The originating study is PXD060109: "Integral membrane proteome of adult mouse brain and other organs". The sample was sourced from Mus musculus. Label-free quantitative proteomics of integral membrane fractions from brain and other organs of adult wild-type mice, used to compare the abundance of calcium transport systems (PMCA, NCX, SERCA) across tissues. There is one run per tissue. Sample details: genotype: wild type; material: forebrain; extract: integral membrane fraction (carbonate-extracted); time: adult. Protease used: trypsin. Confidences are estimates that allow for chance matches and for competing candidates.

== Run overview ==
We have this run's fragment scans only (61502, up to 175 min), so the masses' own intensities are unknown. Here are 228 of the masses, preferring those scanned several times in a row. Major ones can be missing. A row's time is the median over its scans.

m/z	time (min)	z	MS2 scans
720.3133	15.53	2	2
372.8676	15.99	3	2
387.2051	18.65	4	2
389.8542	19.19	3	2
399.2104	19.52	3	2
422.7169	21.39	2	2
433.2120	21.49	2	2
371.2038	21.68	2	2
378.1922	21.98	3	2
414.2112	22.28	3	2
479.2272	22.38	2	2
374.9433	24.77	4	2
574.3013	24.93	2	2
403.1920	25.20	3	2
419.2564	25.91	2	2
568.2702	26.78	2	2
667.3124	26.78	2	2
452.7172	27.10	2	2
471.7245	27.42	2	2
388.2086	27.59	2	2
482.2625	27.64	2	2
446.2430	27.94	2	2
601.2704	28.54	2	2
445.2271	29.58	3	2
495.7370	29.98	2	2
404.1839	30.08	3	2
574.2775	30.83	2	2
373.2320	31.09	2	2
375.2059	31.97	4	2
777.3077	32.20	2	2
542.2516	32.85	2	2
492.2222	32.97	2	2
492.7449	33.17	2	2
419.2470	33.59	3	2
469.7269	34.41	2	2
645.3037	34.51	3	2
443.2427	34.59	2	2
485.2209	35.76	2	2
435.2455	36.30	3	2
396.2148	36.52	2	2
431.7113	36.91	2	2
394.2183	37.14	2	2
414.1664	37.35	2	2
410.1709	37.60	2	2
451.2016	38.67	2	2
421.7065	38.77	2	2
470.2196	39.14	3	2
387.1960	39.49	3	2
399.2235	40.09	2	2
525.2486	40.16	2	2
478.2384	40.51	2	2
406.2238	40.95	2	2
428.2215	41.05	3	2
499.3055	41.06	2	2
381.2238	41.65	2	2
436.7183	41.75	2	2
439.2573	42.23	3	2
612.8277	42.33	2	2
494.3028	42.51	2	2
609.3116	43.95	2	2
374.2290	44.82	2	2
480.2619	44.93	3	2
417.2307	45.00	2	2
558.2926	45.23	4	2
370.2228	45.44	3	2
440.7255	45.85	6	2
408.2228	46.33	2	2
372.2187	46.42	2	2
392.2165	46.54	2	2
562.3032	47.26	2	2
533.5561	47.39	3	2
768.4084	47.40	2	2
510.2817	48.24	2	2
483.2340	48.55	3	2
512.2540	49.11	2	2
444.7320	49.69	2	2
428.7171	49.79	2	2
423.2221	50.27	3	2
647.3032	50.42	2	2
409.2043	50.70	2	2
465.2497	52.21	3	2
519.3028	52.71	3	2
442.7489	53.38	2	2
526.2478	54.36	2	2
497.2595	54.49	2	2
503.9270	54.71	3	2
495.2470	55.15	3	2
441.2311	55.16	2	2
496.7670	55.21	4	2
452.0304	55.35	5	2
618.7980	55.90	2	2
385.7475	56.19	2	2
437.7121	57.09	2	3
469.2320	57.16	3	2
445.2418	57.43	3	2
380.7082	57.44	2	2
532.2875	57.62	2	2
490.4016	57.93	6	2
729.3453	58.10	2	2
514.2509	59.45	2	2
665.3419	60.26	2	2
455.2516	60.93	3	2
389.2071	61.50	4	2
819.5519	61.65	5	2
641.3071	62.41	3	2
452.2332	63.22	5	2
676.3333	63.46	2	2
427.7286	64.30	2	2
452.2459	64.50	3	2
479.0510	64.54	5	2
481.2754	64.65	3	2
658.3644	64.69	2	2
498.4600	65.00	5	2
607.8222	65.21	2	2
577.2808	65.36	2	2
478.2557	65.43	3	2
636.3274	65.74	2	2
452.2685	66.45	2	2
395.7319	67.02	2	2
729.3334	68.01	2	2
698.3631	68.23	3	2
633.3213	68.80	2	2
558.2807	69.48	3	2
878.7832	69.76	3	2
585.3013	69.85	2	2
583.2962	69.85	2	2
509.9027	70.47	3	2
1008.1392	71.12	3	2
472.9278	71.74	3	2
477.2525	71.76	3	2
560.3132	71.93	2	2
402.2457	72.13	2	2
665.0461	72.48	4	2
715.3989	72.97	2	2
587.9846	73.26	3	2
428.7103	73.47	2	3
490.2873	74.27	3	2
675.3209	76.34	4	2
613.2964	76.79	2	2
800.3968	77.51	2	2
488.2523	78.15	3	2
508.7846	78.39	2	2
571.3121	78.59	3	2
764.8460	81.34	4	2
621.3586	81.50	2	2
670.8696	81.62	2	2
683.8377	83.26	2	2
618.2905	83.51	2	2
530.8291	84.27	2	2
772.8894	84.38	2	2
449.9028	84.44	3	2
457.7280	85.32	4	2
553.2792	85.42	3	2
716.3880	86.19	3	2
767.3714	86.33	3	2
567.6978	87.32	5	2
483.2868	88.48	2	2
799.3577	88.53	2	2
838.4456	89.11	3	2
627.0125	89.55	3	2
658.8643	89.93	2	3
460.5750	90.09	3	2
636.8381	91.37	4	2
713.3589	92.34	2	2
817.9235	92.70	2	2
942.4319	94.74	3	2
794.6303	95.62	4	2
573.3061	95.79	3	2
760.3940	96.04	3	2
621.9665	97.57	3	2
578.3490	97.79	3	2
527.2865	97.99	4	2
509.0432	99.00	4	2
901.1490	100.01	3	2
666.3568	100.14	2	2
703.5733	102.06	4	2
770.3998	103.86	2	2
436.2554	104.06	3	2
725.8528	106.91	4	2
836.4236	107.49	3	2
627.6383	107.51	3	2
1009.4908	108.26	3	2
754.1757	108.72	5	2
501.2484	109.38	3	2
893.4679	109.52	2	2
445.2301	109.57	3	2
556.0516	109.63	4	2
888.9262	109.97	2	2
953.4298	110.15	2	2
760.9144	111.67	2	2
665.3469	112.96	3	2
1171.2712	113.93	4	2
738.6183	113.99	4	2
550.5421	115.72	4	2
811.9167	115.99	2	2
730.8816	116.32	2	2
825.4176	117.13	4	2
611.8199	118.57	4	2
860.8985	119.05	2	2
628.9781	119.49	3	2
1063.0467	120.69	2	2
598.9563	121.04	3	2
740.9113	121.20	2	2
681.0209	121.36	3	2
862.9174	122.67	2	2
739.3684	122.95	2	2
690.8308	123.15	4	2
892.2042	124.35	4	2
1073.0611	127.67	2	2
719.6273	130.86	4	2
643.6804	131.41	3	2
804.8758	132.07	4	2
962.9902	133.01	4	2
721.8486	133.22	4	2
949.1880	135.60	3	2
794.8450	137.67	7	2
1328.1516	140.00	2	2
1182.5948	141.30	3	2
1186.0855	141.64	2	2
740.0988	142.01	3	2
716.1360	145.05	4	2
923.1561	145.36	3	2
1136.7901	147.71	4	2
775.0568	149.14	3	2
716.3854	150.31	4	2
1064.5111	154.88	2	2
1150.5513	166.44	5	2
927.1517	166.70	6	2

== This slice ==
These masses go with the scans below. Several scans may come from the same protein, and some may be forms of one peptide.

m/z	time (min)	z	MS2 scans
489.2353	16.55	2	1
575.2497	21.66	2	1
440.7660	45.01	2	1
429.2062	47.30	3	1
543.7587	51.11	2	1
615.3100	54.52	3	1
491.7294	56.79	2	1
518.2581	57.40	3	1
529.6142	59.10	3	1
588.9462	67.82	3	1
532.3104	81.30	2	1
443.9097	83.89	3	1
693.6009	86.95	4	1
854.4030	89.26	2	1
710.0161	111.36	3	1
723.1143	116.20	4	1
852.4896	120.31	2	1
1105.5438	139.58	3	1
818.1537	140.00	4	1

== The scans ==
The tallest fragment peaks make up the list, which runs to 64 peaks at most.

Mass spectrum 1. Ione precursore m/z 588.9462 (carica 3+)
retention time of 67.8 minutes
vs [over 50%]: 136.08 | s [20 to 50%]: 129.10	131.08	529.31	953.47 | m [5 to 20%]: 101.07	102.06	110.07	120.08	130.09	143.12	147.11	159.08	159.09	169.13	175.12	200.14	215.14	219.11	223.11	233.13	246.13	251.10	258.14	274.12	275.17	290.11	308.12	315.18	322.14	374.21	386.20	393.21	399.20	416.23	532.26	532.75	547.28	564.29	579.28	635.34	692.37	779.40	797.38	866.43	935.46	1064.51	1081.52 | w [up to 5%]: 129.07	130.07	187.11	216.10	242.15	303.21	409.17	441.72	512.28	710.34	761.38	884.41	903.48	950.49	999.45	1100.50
Sequence: SAYSGLQSSSYLM[Carbamidomethyl]SAR - 0.35
Fragment matches: y1 at 175.12, y6 at 797.38, y6^2+ at 399.20, b2 at 159.08, b3 at 322.14, b4 at 409.17, b6 at 579.28, y3-H2O at 315.18, y6-H2O at 779.40, y7-H2O at 866.43, y8-H2O at 953.47, a2 at 131.08, internal QS at 216.10, internal YS-CO at 223.11, internal LQ at 242.15, internal YS at 251.10, internal SGL at 258.14, internal SGLQ at 386.20, Q immonium at 101.07, Y immonium at 136.08

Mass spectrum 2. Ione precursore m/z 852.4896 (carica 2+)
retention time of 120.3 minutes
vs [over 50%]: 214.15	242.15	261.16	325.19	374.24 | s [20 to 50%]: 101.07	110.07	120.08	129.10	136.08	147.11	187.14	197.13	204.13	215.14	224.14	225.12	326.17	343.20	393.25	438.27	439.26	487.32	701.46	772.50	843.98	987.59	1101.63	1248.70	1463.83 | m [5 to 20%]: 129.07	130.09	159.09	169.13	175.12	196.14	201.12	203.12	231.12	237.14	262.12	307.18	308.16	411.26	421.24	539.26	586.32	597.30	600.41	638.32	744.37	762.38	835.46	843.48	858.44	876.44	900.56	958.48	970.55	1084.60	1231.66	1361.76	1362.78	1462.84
Sequence: QLTIFNSQATIIIGGK - 0.99
Fragment matches: y1 at 147.11, y2 at 204.13, y3 at 261.16, y4 at 374.24, y5 at 487.32, y6 at 600.41, y7 at 701.46, y8 at 772.50, y9 at 900.56, y10 at 987.59, y11 at 1101.63, y12 at 1248.70, y14 at 1462.84, b2 at 242.15, b3 at 343.20, y1-H2O at 129.10, y1-NH3 at 130.09, y10-NH3 at 970.55, y11-NH3 at 1084.60, y12-NH3 at 1231.66, b2-H2O at 224.14, b2-NH3 at 225.12, b3-H2O at 325.19, b3-NH3 at 326.17, b4-H2O at 438.27, b4-NH3 at 439.26, b5-NH3 at 586.32, a1 at 101.07, a2 at 214.15, precursor-H2O^2+ at 843.48, precursor-NH3^2+ at 843.98, internal LT-CO at 187.14, internal LT-H2O at 197.13, internal LT at 215.14, internal FN at 262.12, F immonium at 120.08

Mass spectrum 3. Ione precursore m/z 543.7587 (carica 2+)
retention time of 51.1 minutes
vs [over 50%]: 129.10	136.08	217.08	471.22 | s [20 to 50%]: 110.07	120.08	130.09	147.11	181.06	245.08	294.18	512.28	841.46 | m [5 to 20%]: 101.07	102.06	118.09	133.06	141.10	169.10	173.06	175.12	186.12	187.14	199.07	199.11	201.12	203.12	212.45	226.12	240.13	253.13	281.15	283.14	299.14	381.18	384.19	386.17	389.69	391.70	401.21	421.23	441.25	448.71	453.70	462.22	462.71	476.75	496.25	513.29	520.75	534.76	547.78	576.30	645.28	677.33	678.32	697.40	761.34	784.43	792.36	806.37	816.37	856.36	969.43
Sequence: [Formyl]-NKDKEYYV - 0.35
Fragment matches: y1 at 118.09, y2 at 281.15, y6 at 816.37, b3 at 386.17, b6 at 806.37, b7 at 969.43, b2-H2O at 253.13, b4-H2O at 496.25, precursor-H2O^2+ at 534.76, E immonium at 102.06, Y immonium at 136.08

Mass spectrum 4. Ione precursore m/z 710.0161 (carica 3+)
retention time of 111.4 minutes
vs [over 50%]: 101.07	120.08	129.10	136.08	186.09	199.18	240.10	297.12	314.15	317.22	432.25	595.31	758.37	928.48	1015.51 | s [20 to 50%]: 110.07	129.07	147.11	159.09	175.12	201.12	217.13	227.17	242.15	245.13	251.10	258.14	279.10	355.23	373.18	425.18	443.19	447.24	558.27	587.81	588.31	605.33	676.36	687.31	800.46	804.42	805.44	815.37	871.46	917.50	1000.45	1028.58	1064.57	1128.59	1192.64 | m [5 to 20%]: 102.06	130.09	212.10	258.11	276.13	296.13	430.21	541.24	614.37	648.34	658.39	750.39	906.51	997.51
Sequence: EQGQPFQGQLSGLYYN[Deamidated]GLK - 0.99
Fragment matches: y1 at 147.11, y3 at 317.22, y4 at 432.25, y5 at 595.31, y6 at 758.37, y7 at 871.46, y8 at 928.48, y9 at 1015.51, y10 at 1128.59, b2 at 258.11, b4 at 443.19, b6 at 687.31, b7 at 815.37, b9 at 1000.45, y1-H2O at 129.10, y1-NH3 at 130.09, y9-H2O at 997.51, b2-H2O at 240.10, b3-H2O at 297.12, b4-H2O at 425.18, a1 at 102.06, internal QG at 186.09, internal LS at 201.12, internal PF-CO at 217.13, internal QL at 242.15, internal PF at 245.13, internal YN[Deamidated]-CO at 251.10, internal LSG at 258.14, internal FQ at 276.13, internal YN[Deamidated] at 279.10, internal QGQ at 314.15, internal QPF at 373.18, internal GQPF at 430.21, internal PFQGQ at 558.27, Q immonium at 101.07, F immonium at 120.08, Y immonium at 136.08

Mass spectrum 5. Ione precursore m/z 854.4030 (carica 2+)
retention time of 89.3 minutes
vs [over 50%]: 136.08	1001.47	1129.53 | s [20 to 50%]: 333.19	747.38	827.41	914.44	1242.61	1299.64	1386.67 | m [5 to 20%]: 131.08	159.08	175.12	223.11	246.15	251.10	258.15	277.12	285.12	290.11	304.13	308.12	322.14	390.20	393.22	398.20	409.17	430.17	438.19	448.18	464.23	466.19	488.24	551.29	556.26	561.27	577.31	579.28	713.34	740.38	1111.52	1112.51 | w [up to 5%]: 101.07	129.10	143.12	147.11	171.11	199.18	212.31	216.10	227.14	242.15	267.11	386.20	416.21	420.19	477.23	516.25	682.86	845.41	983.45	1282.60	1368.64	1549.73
Sequence: SAYSGLQSSSYLMSAR - 0.99
Fragment matches: y1 at 175.12, y2 at 246.15, y3 at 333.19, y4 at 464.23, y5 at 577.31, y6 at 740.38, y7 at 827.41, y8 at 914.44, y9 at 1001.47, y10 at 1129.53, y11 at 1242.61, y12 at 1299.64, y13 at 1386.67, y14 at 1549.73, b2 at 159.08, b3 at 322.14, b4 at 409.17, b5 at 466.19, b6 at 579.28, y9-H2O at 983.45, y10-H2O at 1111.52, y10-NH3 at 1112.51, b3-H2O at 304.13, b5-H2O at 448.18, b6-H2O at 561.27, a2 at 131.08, a6 at 551.29, internal GL-CO at 143.12, internal GL at 171.11, internal QS at 216.10, internal YS-CO at 223.11, internal LQ at 242.15, internal YS at 251.10, internal SGL at 258.15, internal YSG-H2O at 290.11, internal YSG at 308.12, internal SGLQ at 386.20, internal LQSS at 416.21, Q immonium at 101.07, Y immonium at 136.08

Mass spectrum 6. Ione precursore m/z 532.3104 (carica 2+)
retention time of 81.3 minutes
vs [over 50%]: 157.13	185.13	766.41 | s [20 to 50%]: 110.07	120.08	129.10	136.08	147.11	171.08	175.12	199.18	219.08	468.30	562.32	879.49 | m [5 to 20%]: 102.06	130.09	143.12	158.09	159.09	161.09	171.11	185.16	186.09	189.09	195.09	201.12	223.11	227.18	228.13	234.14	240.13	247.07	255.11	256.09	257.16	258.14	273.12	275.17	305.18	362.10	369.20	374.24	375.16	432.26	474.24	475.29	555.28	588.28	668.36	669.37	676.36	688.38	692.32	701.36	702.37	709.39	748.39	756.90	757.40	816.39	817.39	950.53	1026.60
Sequence: LAIGFSTVQK - 0.99
Fragment matches: y1 at 147.11, y2 at 275.17, y3 at 374.24, y4 at 475.29, y5 at 562.32, y6 at 709.39, y7 at 766.41, y8 at 879.49, y9 at 950.53, b2 at 185.13, y1-H2O at 129.10, y1-NH3 at 130.09, y2-H2O at 257.16, y2-NH3 at 258.14, y7-H2O at 748.39, a2 at 157.13, internal IG-CO at 143.12, internal ST-CO at 161.09, internal ST-H2O at 171.08, internal IG at 171.11, internal ST at 189.09, internal TV at 201.12, internal VQ at 228.13, F immonium at 120.08
Apparently also in the isolation window: DMDLYSYR, 2+, precursor 531.73. Ions: y1 at 175.12, b2 at 247.07, b3 at 362.10, y4 at 588.28, y5 at 701.36, y6 at 816.39

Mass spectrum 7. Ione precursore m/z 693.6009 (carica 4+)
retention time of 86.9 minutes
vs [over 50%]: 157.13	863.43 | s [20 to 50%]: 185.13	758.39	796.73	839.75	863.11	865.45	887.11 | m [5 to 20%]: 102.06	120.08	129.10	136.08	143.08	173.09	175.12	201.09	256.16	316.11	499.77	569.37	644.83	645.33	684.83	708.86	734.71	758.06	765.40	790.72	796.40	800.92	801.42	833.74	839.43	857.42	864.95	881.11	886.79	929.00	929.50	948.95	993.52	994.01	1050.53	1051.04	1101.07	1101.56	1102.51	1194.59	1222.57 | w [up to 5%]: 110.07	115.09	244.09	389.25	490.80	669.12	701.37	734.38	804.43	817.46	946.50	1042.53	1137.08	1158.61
Sequence: LAAEDATNEKQALQGEREGLEETLR - 0.99
Fragment matches: y1 at 175.12, y3 at 389.25, y11^2+ at 644.83, y12^2+ at 708.86, y13^2+ at 765.40, y14^2+ at 800.92, y15^2+ at 864.95, y16^2+ at 929.00, y17^2+ at 993.52, y18^2+ at 1050.53, y19^2+ at 1101.07, y19^3+ at 734.38, y20^3+ at 758.06, y21^3+ at 796.40, b2 at 185.13, b3 at 256.16, a2 at 157.13, internal AED at 316.11, E immonium at 102.06, y11^2+ isotope at 645.33, y14^2+ isotope at 801.42, y15^2+ isotope at 865.45, y16^2+ isotope at 929.50, y17^2+ isotope at 994.01, y18^2+ isotope at 1051.04, y19^2+ isotope at 1101.56

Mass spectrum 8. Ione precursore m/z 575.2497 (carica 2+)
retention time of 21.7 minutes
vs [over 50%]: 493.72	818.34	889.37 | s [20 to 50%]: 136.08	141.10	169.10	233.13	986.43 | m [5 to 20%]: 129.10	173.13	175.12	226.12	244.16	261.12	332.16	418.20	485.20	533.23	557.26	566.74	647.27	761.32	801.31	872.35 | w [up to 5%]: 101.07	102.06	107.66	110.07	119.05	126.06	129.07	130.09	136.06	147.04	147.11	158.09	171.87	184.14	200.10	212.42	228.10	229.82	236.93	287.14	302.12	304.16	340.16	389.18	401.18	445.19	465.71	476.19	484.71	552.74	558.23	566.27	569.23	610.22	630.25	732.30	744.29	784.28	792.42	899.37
Sequence: YPAGNNDNER - 0.99
Fragment matches: y1 at 175.12, y2 at 304.16, y3 at 418.20, y4 at 533.23, y5 at 647.27, y6 at 761.32, y7 at 818.34, y8 at 889.37, y8^2+ at 445.19, y9 at 986.43, y9^2+ at 493.72, b2 at 261.12, b3 at 332.16, b4 at 389.18, b7 at 732.30, y1-NH3 at 158.09, y2-NH3 at 287.14, y3-NH3 at 401.18, y5-NH3 at 630.25, y6-NH3 at 744.29, y7-NH3 at 801.31, y8-NH3 at 872.35, y9-H2O^2+ at 484.71, y9-NH3^2+ at 485.20, a2 at 233.13, precursor-NH3^2+ at 566.74, internal AG-CO at 101.07, internal AG at 129.07, internal PA-CO at 141.10, internal PA at 169.10, internal PAG at 226.12, internal PAGN at 340.16, internal PAGNND at 569.23, E immonium at 102.06, Y immonium at 136.08

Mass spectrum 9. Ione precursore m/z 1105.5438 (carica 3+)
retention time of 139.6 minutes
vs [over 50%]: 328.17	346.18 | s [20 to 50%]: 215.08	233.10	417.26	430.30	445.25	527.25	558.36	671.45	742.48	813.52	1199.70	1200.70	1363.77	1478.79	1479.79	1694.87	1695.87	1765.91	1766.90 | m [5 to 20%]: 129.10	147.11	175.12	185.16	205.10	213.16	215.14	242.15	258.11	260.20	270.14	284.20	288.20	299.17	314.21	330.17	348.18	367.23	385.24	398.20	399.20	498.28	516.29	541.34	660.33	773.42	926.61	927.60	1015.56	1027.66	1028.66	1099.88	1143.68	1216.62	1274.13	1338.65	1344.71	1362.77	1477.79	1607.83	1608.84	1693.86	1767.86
Sequence: [Formyl]-QLQELEDKQNADISAMQDTINKLENELR - 0.40
Fragment matches: y1 at 175.12, y2 at 288.20, y5 at 660.33, y6 at 773.42, y8 at 1015.56, y11 at 1344.71, b2 at 270.14, b3 at 398.20, b4 at 527.25, a2 at 242.15

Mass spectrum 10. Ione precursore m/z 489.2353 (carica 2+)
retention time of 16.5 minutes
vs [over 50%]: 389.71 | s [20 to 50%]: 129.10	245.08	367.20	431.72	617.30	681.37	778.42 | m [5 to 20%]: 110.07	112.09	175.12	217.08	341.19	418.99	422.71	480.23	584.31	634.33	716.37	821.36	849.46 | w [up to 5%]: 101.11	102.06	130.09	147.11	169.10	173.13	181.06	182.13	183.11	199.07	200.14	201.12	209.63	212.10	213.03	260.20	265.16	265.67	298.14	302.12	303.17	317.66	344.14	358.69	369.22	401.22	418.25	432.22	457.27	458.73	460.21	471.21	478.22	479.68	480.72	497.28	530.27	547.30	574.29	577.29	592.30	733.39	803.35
Sequence: DEVSESRR - 0.99
Fragment matches: y1 at 175.12, y3 at 418.25, y4 at 547.30, y5 at 634.33, y5^2+ at 317.66, y6 at 733.39, y6^2+ at 367.20, y7^2+ at 431.72, b2 at 245.08, b3 at 344.14, b7 at 803.35, y3-NH3 at 401.22, y4-NH3 at 530.27, y5-NH3 at 617.30, y6-NH3 at 716.37, y6-NH3^2+ at 358.69, y7-H2O^2+ at 422.71, a2 at 217.08, precursor-H2O^2+ at 480.23, precursor-NH3^2+ at 480.72, internal SESR at 460.21, E immonium at 102.06, R-NH3 immonium at 112.09

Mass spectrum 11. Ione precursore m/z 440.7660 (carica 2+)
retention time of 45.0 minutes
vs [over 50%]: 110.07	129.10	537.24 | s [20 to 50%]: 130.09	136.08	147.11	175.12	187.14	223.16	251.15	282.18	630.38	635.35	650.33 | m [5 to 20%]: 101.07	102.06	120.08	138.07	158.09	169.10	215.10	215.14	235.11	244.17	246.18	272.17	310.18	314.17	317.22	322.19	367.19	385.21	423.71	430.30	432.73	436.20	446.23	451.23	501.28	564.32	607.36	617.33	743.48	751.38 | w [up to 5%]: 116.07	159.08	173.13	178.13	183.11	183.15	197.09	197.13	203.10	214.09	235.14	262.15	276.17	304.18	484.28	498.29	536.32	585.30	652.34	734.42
Sequence: HLAELAVK - 0.99
Fragment matches: y1 at 147.11, y2 at 246.18, y3 at 317.22, y4 at 430.30, y6 at 630.38, y7 at 743.48, b2 at 251.15, b3 at 322.19, b4 at 451.23, b5 at 564.32, b6 at 635.35, b7 at 734.42, y1-H2O at 129.10, y1-NH3 at 130.09, b3-H2O at 304.18, b6-H2O at 617.33, a2 at 223.16, a5 at 536.32, a6 at 607.36, internal LAE at 314.17, internal AELA at 385.21, E immonium at 102.06, H immonium at 110.07

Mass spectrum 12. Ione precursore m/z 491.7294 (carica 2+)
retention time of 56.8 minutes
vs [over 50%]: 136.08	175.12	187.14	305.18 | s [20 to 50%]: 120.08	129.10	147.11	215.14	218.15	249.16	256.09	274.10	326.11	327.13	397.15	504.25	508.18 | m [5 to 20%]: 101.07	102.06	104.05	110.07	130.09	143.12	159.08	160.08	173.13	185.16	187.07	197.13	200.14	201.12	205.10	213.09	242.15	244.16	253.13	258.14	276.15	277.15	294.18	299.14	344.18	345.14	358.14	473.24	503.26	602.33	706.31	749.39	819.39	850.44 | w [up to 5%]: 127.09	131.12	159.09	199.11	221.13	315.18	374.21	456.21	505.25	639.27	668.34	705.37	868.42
Sequence: TLEIEAC[Trioxidation]R - 0.80 or YLSDPMEK - 0.15
Another sequence also explains some of the peaks.
Fragment matches, assuming the first: y1 at 175.12, y2 at 326.11, y3 at 397.15, y5 at 639.27, b2 at 215.14, b3 at 344.18, y4-H2O at 508.18, b2-H2O at 197.13, a2 at 187.14, E immonium at 102.06

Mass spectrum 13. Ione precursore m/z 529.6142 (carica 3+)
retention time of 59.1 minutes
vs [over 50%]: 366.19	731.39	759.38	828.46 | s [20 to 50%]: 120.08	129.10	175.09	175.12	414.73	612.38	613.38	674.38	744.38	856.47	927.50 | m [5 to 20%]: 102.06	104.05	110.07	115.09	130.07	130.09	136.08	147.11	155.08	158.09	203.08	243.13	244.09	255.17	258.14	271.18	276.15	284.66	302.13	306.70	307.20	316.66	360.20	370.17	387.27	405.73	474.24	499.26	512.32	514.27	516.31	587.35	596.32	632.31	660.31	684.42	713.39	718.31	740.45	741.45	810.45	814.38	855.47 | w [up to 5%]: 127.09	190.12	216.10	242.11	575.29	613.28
Sequence: VGGREPYPGSAEVIR - 0.99
Fragment matches: y1 at 175.12, y3 at 387.27, y4 at 516.31, y5 at 587.35, y6 at 674.38, y7 at 731.39, y8 at 828.46, y8^2+ at 414.73, y14^2+ at 744.38, b5 at 499.26, b6 at 596.32, b7 at 759.38, y1-NH3 at 158.09, y2-NH3 at 271.18, y7-H2O at 713.39, y8-H2O at 810.45, y8-H2O^2+ at 405.73, a2 at 129.10, internal PG-CO at 127.09, internal PG at 155.08, internal GSA at 216.10, internal PGS at 242.11, E immonium at 102.06, Y immonium at 136.08

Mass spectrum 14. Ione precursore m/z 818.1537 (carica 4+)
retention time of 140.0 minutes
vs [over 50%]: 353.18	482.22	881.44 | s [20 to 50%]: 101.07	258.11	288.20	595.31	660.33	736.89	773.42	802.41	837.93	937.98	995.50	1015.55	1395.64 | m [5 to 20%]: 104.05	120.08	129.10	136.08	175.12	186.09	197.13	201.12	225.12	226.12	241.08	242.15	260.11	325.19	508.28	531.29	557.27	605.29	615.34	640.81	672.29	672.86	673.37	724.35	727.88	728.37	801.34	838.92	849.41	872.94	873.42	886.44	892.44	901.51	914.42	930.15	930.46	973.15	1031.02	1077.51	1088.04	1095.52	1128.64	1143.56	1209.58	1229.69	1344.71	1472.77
Sequence: [Gln->pyro-Glu]-QLQELEDKQNADISAMQDTINKLENELR - 0.99
Fragment matches: y1 at 175.12, y2 at 288.20, y4 at 531.29, y5 at 660.33, y6 at 773.42, y7 at 901.51, y8 at 1015.55, y8^2+ at 508.28, y9 at 1128.64, y10 at 1229.69, y10^2+ at 615.34, y11 at 1344.71, y11^2+ at 672.86, y12 at 1472.77, y12^2+ at 736.89, y13^2+ at 802.41, y14^2+ at 837.93, y15^2+ at 881.44, y16^2+ at 937.98, y17^2+ at 995.50, y18^2+ at 1031.02, y19^2+ at 1088.04, y22^3+ at 849.41, y23^3+ at 892.44, y25^3+ at 973.15, b2 at 225.12, b3 at 353.18, b4 at 482.22, b5 at 595.31, b6 at 724.35, b9 at 1095.52, b10 at 1209.58, b10^2+ at 605.29, b11^2+ at 640.81, b12 at 1395.64, y12-H2O^2+ at 727.88, y12-NH3^2+ at 728.37, y15-NH3^2+ at 872.94, y20-NH3^2+ at 1143.56, b9-H2O at 1077.51, a2 at 197.13, a3 at 325.19, internal NA at 186.09, internal IS at 201.12, internal LQ at 242.15, internal QE at 258.11, internal MQ at 260.11, Q immonium at 101.07, M immonium at 104.05

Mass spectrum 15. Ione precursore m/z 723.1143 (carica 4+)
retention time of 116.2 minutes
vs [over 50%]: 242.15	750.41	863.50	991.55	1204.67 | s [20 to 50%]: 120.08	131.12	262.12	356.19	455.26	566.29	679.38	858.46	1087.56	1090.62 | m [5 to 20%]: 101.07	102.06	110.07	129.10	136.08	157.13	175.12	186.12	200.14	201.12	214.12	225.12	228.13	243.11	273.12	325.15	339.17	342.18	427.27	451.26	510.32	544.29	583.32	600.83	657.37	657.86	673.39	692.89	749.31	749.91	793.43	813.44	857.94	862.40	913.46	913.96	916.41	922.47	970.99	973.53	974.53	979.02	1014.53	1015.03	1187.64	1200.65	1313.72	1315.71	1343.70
Sequence: FNVGTDDIAIEESNAIINDGKYHVVR - 0.99
Fragment matches: y1 at 175.12, y4 at 510.32, y9 at 1087.56, y9^2+ at 544.29, y10 at 1200.65, y10^2+ at 600.83, y11 at 1313.72, y11^2+ at 657.37, y12^2+ at 692.89, y13^2+ at 749.91, y14^2+ at 793.43, y15^2+ at 857.94, y16^2+ at 922.47, y17^2+ at 979.02, y18^2+ at 1014.53, b2 at 262.12, b7 at 749.31, b8 at 862.40, y16-H2O^2+ at 913.46, y16-NH3^2+ at 913.96, b9-NH3 at 916.41, internal SNA at 273.12, E immonium at 102.06, H immonium at 110.07, F immonium at 120.08, Y immonium at 136.08, y18^2+ isotope at 1015.03
Apparently also in the isolation window: LQNVQIALDYLR, 2+, precursor 723.41. Ions: b2 at 242.15, b3 at 356.19, y3 at 451.26, b4 at 455.26, y4 at 566.29, b5 at 583.32, y5 at 679.38, y6 at 750.41, y7 at 863.50, y8 at 991.55, y9 at 1090.62, y10 at 1204.67

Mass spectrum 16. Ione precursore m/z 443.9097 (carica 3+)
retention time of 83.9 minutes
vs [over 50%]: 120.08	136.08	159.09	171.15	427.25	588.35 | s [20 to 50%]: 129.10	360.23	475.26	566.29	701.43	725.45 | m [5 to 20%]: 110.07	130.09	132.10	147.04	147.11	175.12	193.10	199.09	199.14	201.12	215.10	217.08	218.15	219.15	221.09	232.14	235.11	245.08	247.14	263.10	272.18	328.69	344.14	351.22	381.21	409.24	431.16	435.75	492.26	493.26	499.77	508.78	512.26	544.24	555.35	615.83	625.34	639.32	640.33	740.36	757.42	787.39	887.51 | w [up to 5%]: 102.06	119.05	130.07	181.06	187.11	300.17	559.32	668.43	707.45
Sequence: VVDEWLLDKGR - 0.99
Fragment matches: y1 at 175.12, y2 at 232.14, y3 at 360.23, y4 at 475.26, y5 at 588.35, y6 at 701.43, y6^2+ at 351.22, y7 at 887.51, y8^2+ at 508.78, y9^2+ at 566.29, y10^2+ at 615.83, b2 at 199.14, y7-NH3^2+ at 435.75, y8-H2O^2+ at 499.77, a2 at 171.15, internal VDE at 344.14, internal DEW at 431.16, internal DEWL at 544.24, E immonium at 102.06, W immonium at 159.09
Apparently also in the isolation window: YGLKPPTL, 2+, precursor 444.76. Ions: y1 at 132.10, b2 at 221.09, y4 at 427.25, y5 at 555.35, b5 at 559.32, y6 at 668.43, y7 at 725.45, b7 at 757.42

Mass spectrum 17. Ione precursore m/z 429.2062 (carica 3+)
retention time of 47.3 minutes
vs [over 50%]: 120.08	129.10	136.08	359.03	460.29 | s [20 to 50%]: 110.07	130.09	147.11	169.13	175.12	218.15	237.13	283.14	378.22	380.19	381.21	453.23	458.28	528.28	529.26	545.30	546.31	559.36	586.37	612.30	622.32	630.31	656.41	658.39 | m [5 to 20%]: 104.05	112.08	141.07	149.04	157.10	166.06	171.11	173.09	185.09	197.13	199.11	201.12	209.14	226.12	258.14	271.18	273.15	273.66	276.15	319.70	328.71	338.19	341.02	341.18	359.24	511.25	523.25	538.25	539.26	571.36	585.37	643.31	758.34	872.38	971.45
Sequence: ADKVNDDFYAK - 0.99
Fragment matches: y1 at 147.11, y2 at 218.15, y3 at 381.21, y7 at 872.38, y8 at 971.45, b5 at 528.28, b6 at 643.31, b7 at 758.34, y1-H2O at 129.10, y1-NH3 at 130.09, y2-NH3 at 201.12, b4-NH3^2+ at 199.11, b5-NH3 at 511.25, F immonium at 120.08, Y immonium at 136.08

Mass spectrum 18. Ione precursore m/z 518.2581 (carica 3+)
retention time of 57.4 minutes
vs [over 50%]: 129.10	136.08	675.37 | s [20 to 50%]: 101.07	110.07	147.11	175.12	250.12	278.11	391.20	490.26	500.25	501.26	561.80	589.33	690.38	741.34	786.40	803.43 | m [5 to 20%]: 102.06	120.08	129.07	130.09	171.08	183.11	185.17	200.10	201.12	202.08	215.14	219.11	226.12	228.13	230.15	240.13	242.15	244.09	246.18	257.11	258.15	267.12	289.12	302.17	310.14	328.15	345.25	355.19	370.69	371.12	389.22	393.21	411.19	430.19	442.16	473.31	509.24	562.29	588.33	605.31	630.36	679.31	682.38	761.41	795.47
Sequence: NYISNSAQSN[Deamidated]GAVVK - 0.99
Fragment matches: y1 at 147.11, y2 at 246.18, y3 at 345.25, y5 at 473.31, y6 at 588.33, y7 at 675.37, y8 at 803.43, b2 at 278.11, b3 at 391.20, b6 at 679.31, y1-H2O at 129.10, y1-NH3 at 130.09, y8-NH3 at 786.40, y8-H2O^2+ at 393.21, a2 at 250.12, internal GAV at 228.13, internal N[Deamidated]GA at 244.09, internal SNS at 289.12, Q immonium at 101.07, Y immonium at 136.08

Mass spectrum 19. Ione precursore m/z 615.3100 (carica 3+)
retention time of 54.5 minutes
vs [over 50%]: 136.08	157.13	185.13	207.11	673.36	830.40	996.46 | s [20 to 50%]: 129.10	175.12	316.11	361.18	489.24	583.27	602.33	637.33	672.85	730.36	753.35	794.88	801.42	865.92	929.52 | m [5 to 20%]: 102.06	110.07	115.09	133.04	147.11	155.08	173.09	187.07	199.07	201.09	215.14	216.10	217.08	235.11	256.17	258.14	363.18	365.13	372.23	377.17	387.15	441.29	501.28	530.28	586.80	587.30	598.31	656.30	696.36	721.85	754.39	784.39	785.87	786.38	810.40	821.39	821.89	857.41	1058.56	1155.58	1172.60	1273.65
Relative to scan 7, this peptide measures about 927.47 Da lighter. The peaks in common include scan 7's b2, b3 and y1. Moved by the same mass, divided by the ion's charge: scan 7's y18^2+ to 586.80 (y10^2+ here), y19^2+ to 637.33 (y11^2+ here).
Sequence: LAAEDATNEKQALQGER - 0.99
Fragment matches: y1 at 175.12, y3 at 361.18, y4 at 489.24, y5 at 602.33, y6 at 673.36, y7 at 801.42, y8 at 929.52, y9 at 1058.56, y10 at 1172.60, y10^2+ at 586.80, y11 at 1273.65, y11^2+ at 637.33, y12^2+ at 672.85, y13^2+ at 730.36, y14^2+ at 794.88, y15^2+ at 830.40, y16^2+ at 865.92, b2 at 185.13, b3 at 256.17, y7-NH3 at 784.39, y10-NH3 at 1155.58, y13-NH3^2+ at 721.85, y14-H2O^2+ at 785.87, y15-H2O^2+ at 821.39, y15-NH3^2+ at 821.89, a2 at 157.13, internal AT-H2O at 155.08, internal AT at 173.09, internal DA at 187.07, internal AE at 201.09, internal TN at 216.10, internal EK at 258.14, internal AED at 316.11, internal AAED at 387.15, E immonium at 102.06, y10^2+ isotope at 587.30, y14-H2O^2+ isotope at 786.38

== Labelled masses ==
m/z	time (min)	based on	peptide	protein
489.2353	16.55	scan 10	DEVSESRR	Nefl
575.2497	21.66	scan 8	YPAGNNDNER	Nrxn1
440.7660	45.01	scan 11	HLAELAVK	Shisa9
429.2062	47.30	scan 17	ADKVNDDFYAK	Shisa9
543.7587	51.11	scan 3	[Formyl]-NKDKEYYV (only a guess)	Nrxn1 (or a close relative), if the peptide is right
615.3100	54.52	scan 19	LAAEDATNEKQALQGER	Nefl
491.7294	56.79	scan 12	TLEIEAC[Trioxidation]R (uncertain)	Nefl, if the peptide is right
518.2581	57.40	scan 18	NYISNSAQSN[Deamidated]GAVVK	Nrxn1 (or a close relative)
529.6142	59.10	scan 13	VGGREPYPGSAEVIR	Nrxn1
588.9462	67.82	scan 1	SAYSGLQSSSYLM[Carbamidomethyl]SAR (only a guess)	Nefl, if the peptide is right
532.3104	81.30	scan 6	LAIGFSTVQK	Nrxn1
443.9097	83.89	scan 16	VVDEWLLDKGR	Nrxn1 (or a close relative)
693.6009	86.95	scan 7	LAAEDATNEKQALQGEREGLEETLR	Nefl
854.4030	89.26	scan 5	SAYSGLQSSSYLMSAR	Nefl
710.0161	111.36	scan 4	EQGQPFQGQLSGLYYN[Deamidated]GLK	Nrxn1
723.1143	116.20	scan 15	FNVGTDDIAIEESNAIINDGKYHVVR	Nrxn1
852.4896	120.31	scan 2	QLTIFNSQATIIIGGK	Nrxn1
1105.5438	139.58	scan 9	[Formyl]-QLQELEDKQNADISAMQDTINKLENELR (only a guess)	Nefl, if the peptide is right
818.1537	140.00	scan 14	[Gln->pyro-Glu]-QLQELEDKQNADISAMQDTINKLENELR	Nefl

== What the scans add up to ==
- Scans 2, 4, 6, 8, 13, 15, 16 and 18: 8 peptides of Neurexin-1 (Nrxn1, Q9CS84). These scans cover residues 1159-1168, 1198-1223, 1244-1253, 1268-1313, 1418-1432 and 1477-1491 of its 1514 residues. 2 of the peptides could also come from a close relative. Scan 3 may belong here too.
- Scans 5, 7, 10, 14 and 19: 5 peptides of Neurofilament light polypeptide (Nefl, P08551). These scans cover residues 148-172, 304-311, 333-360 and 423-438 of its 543 residues. Scans 1, 9 and 12 may belong here too.
- Scans 11 and 17: 2 peptides of Protein shisa-9 (Shisa9, Q9CZN4). These scans cover residues 299-309 and 312-319 of its 424 residues.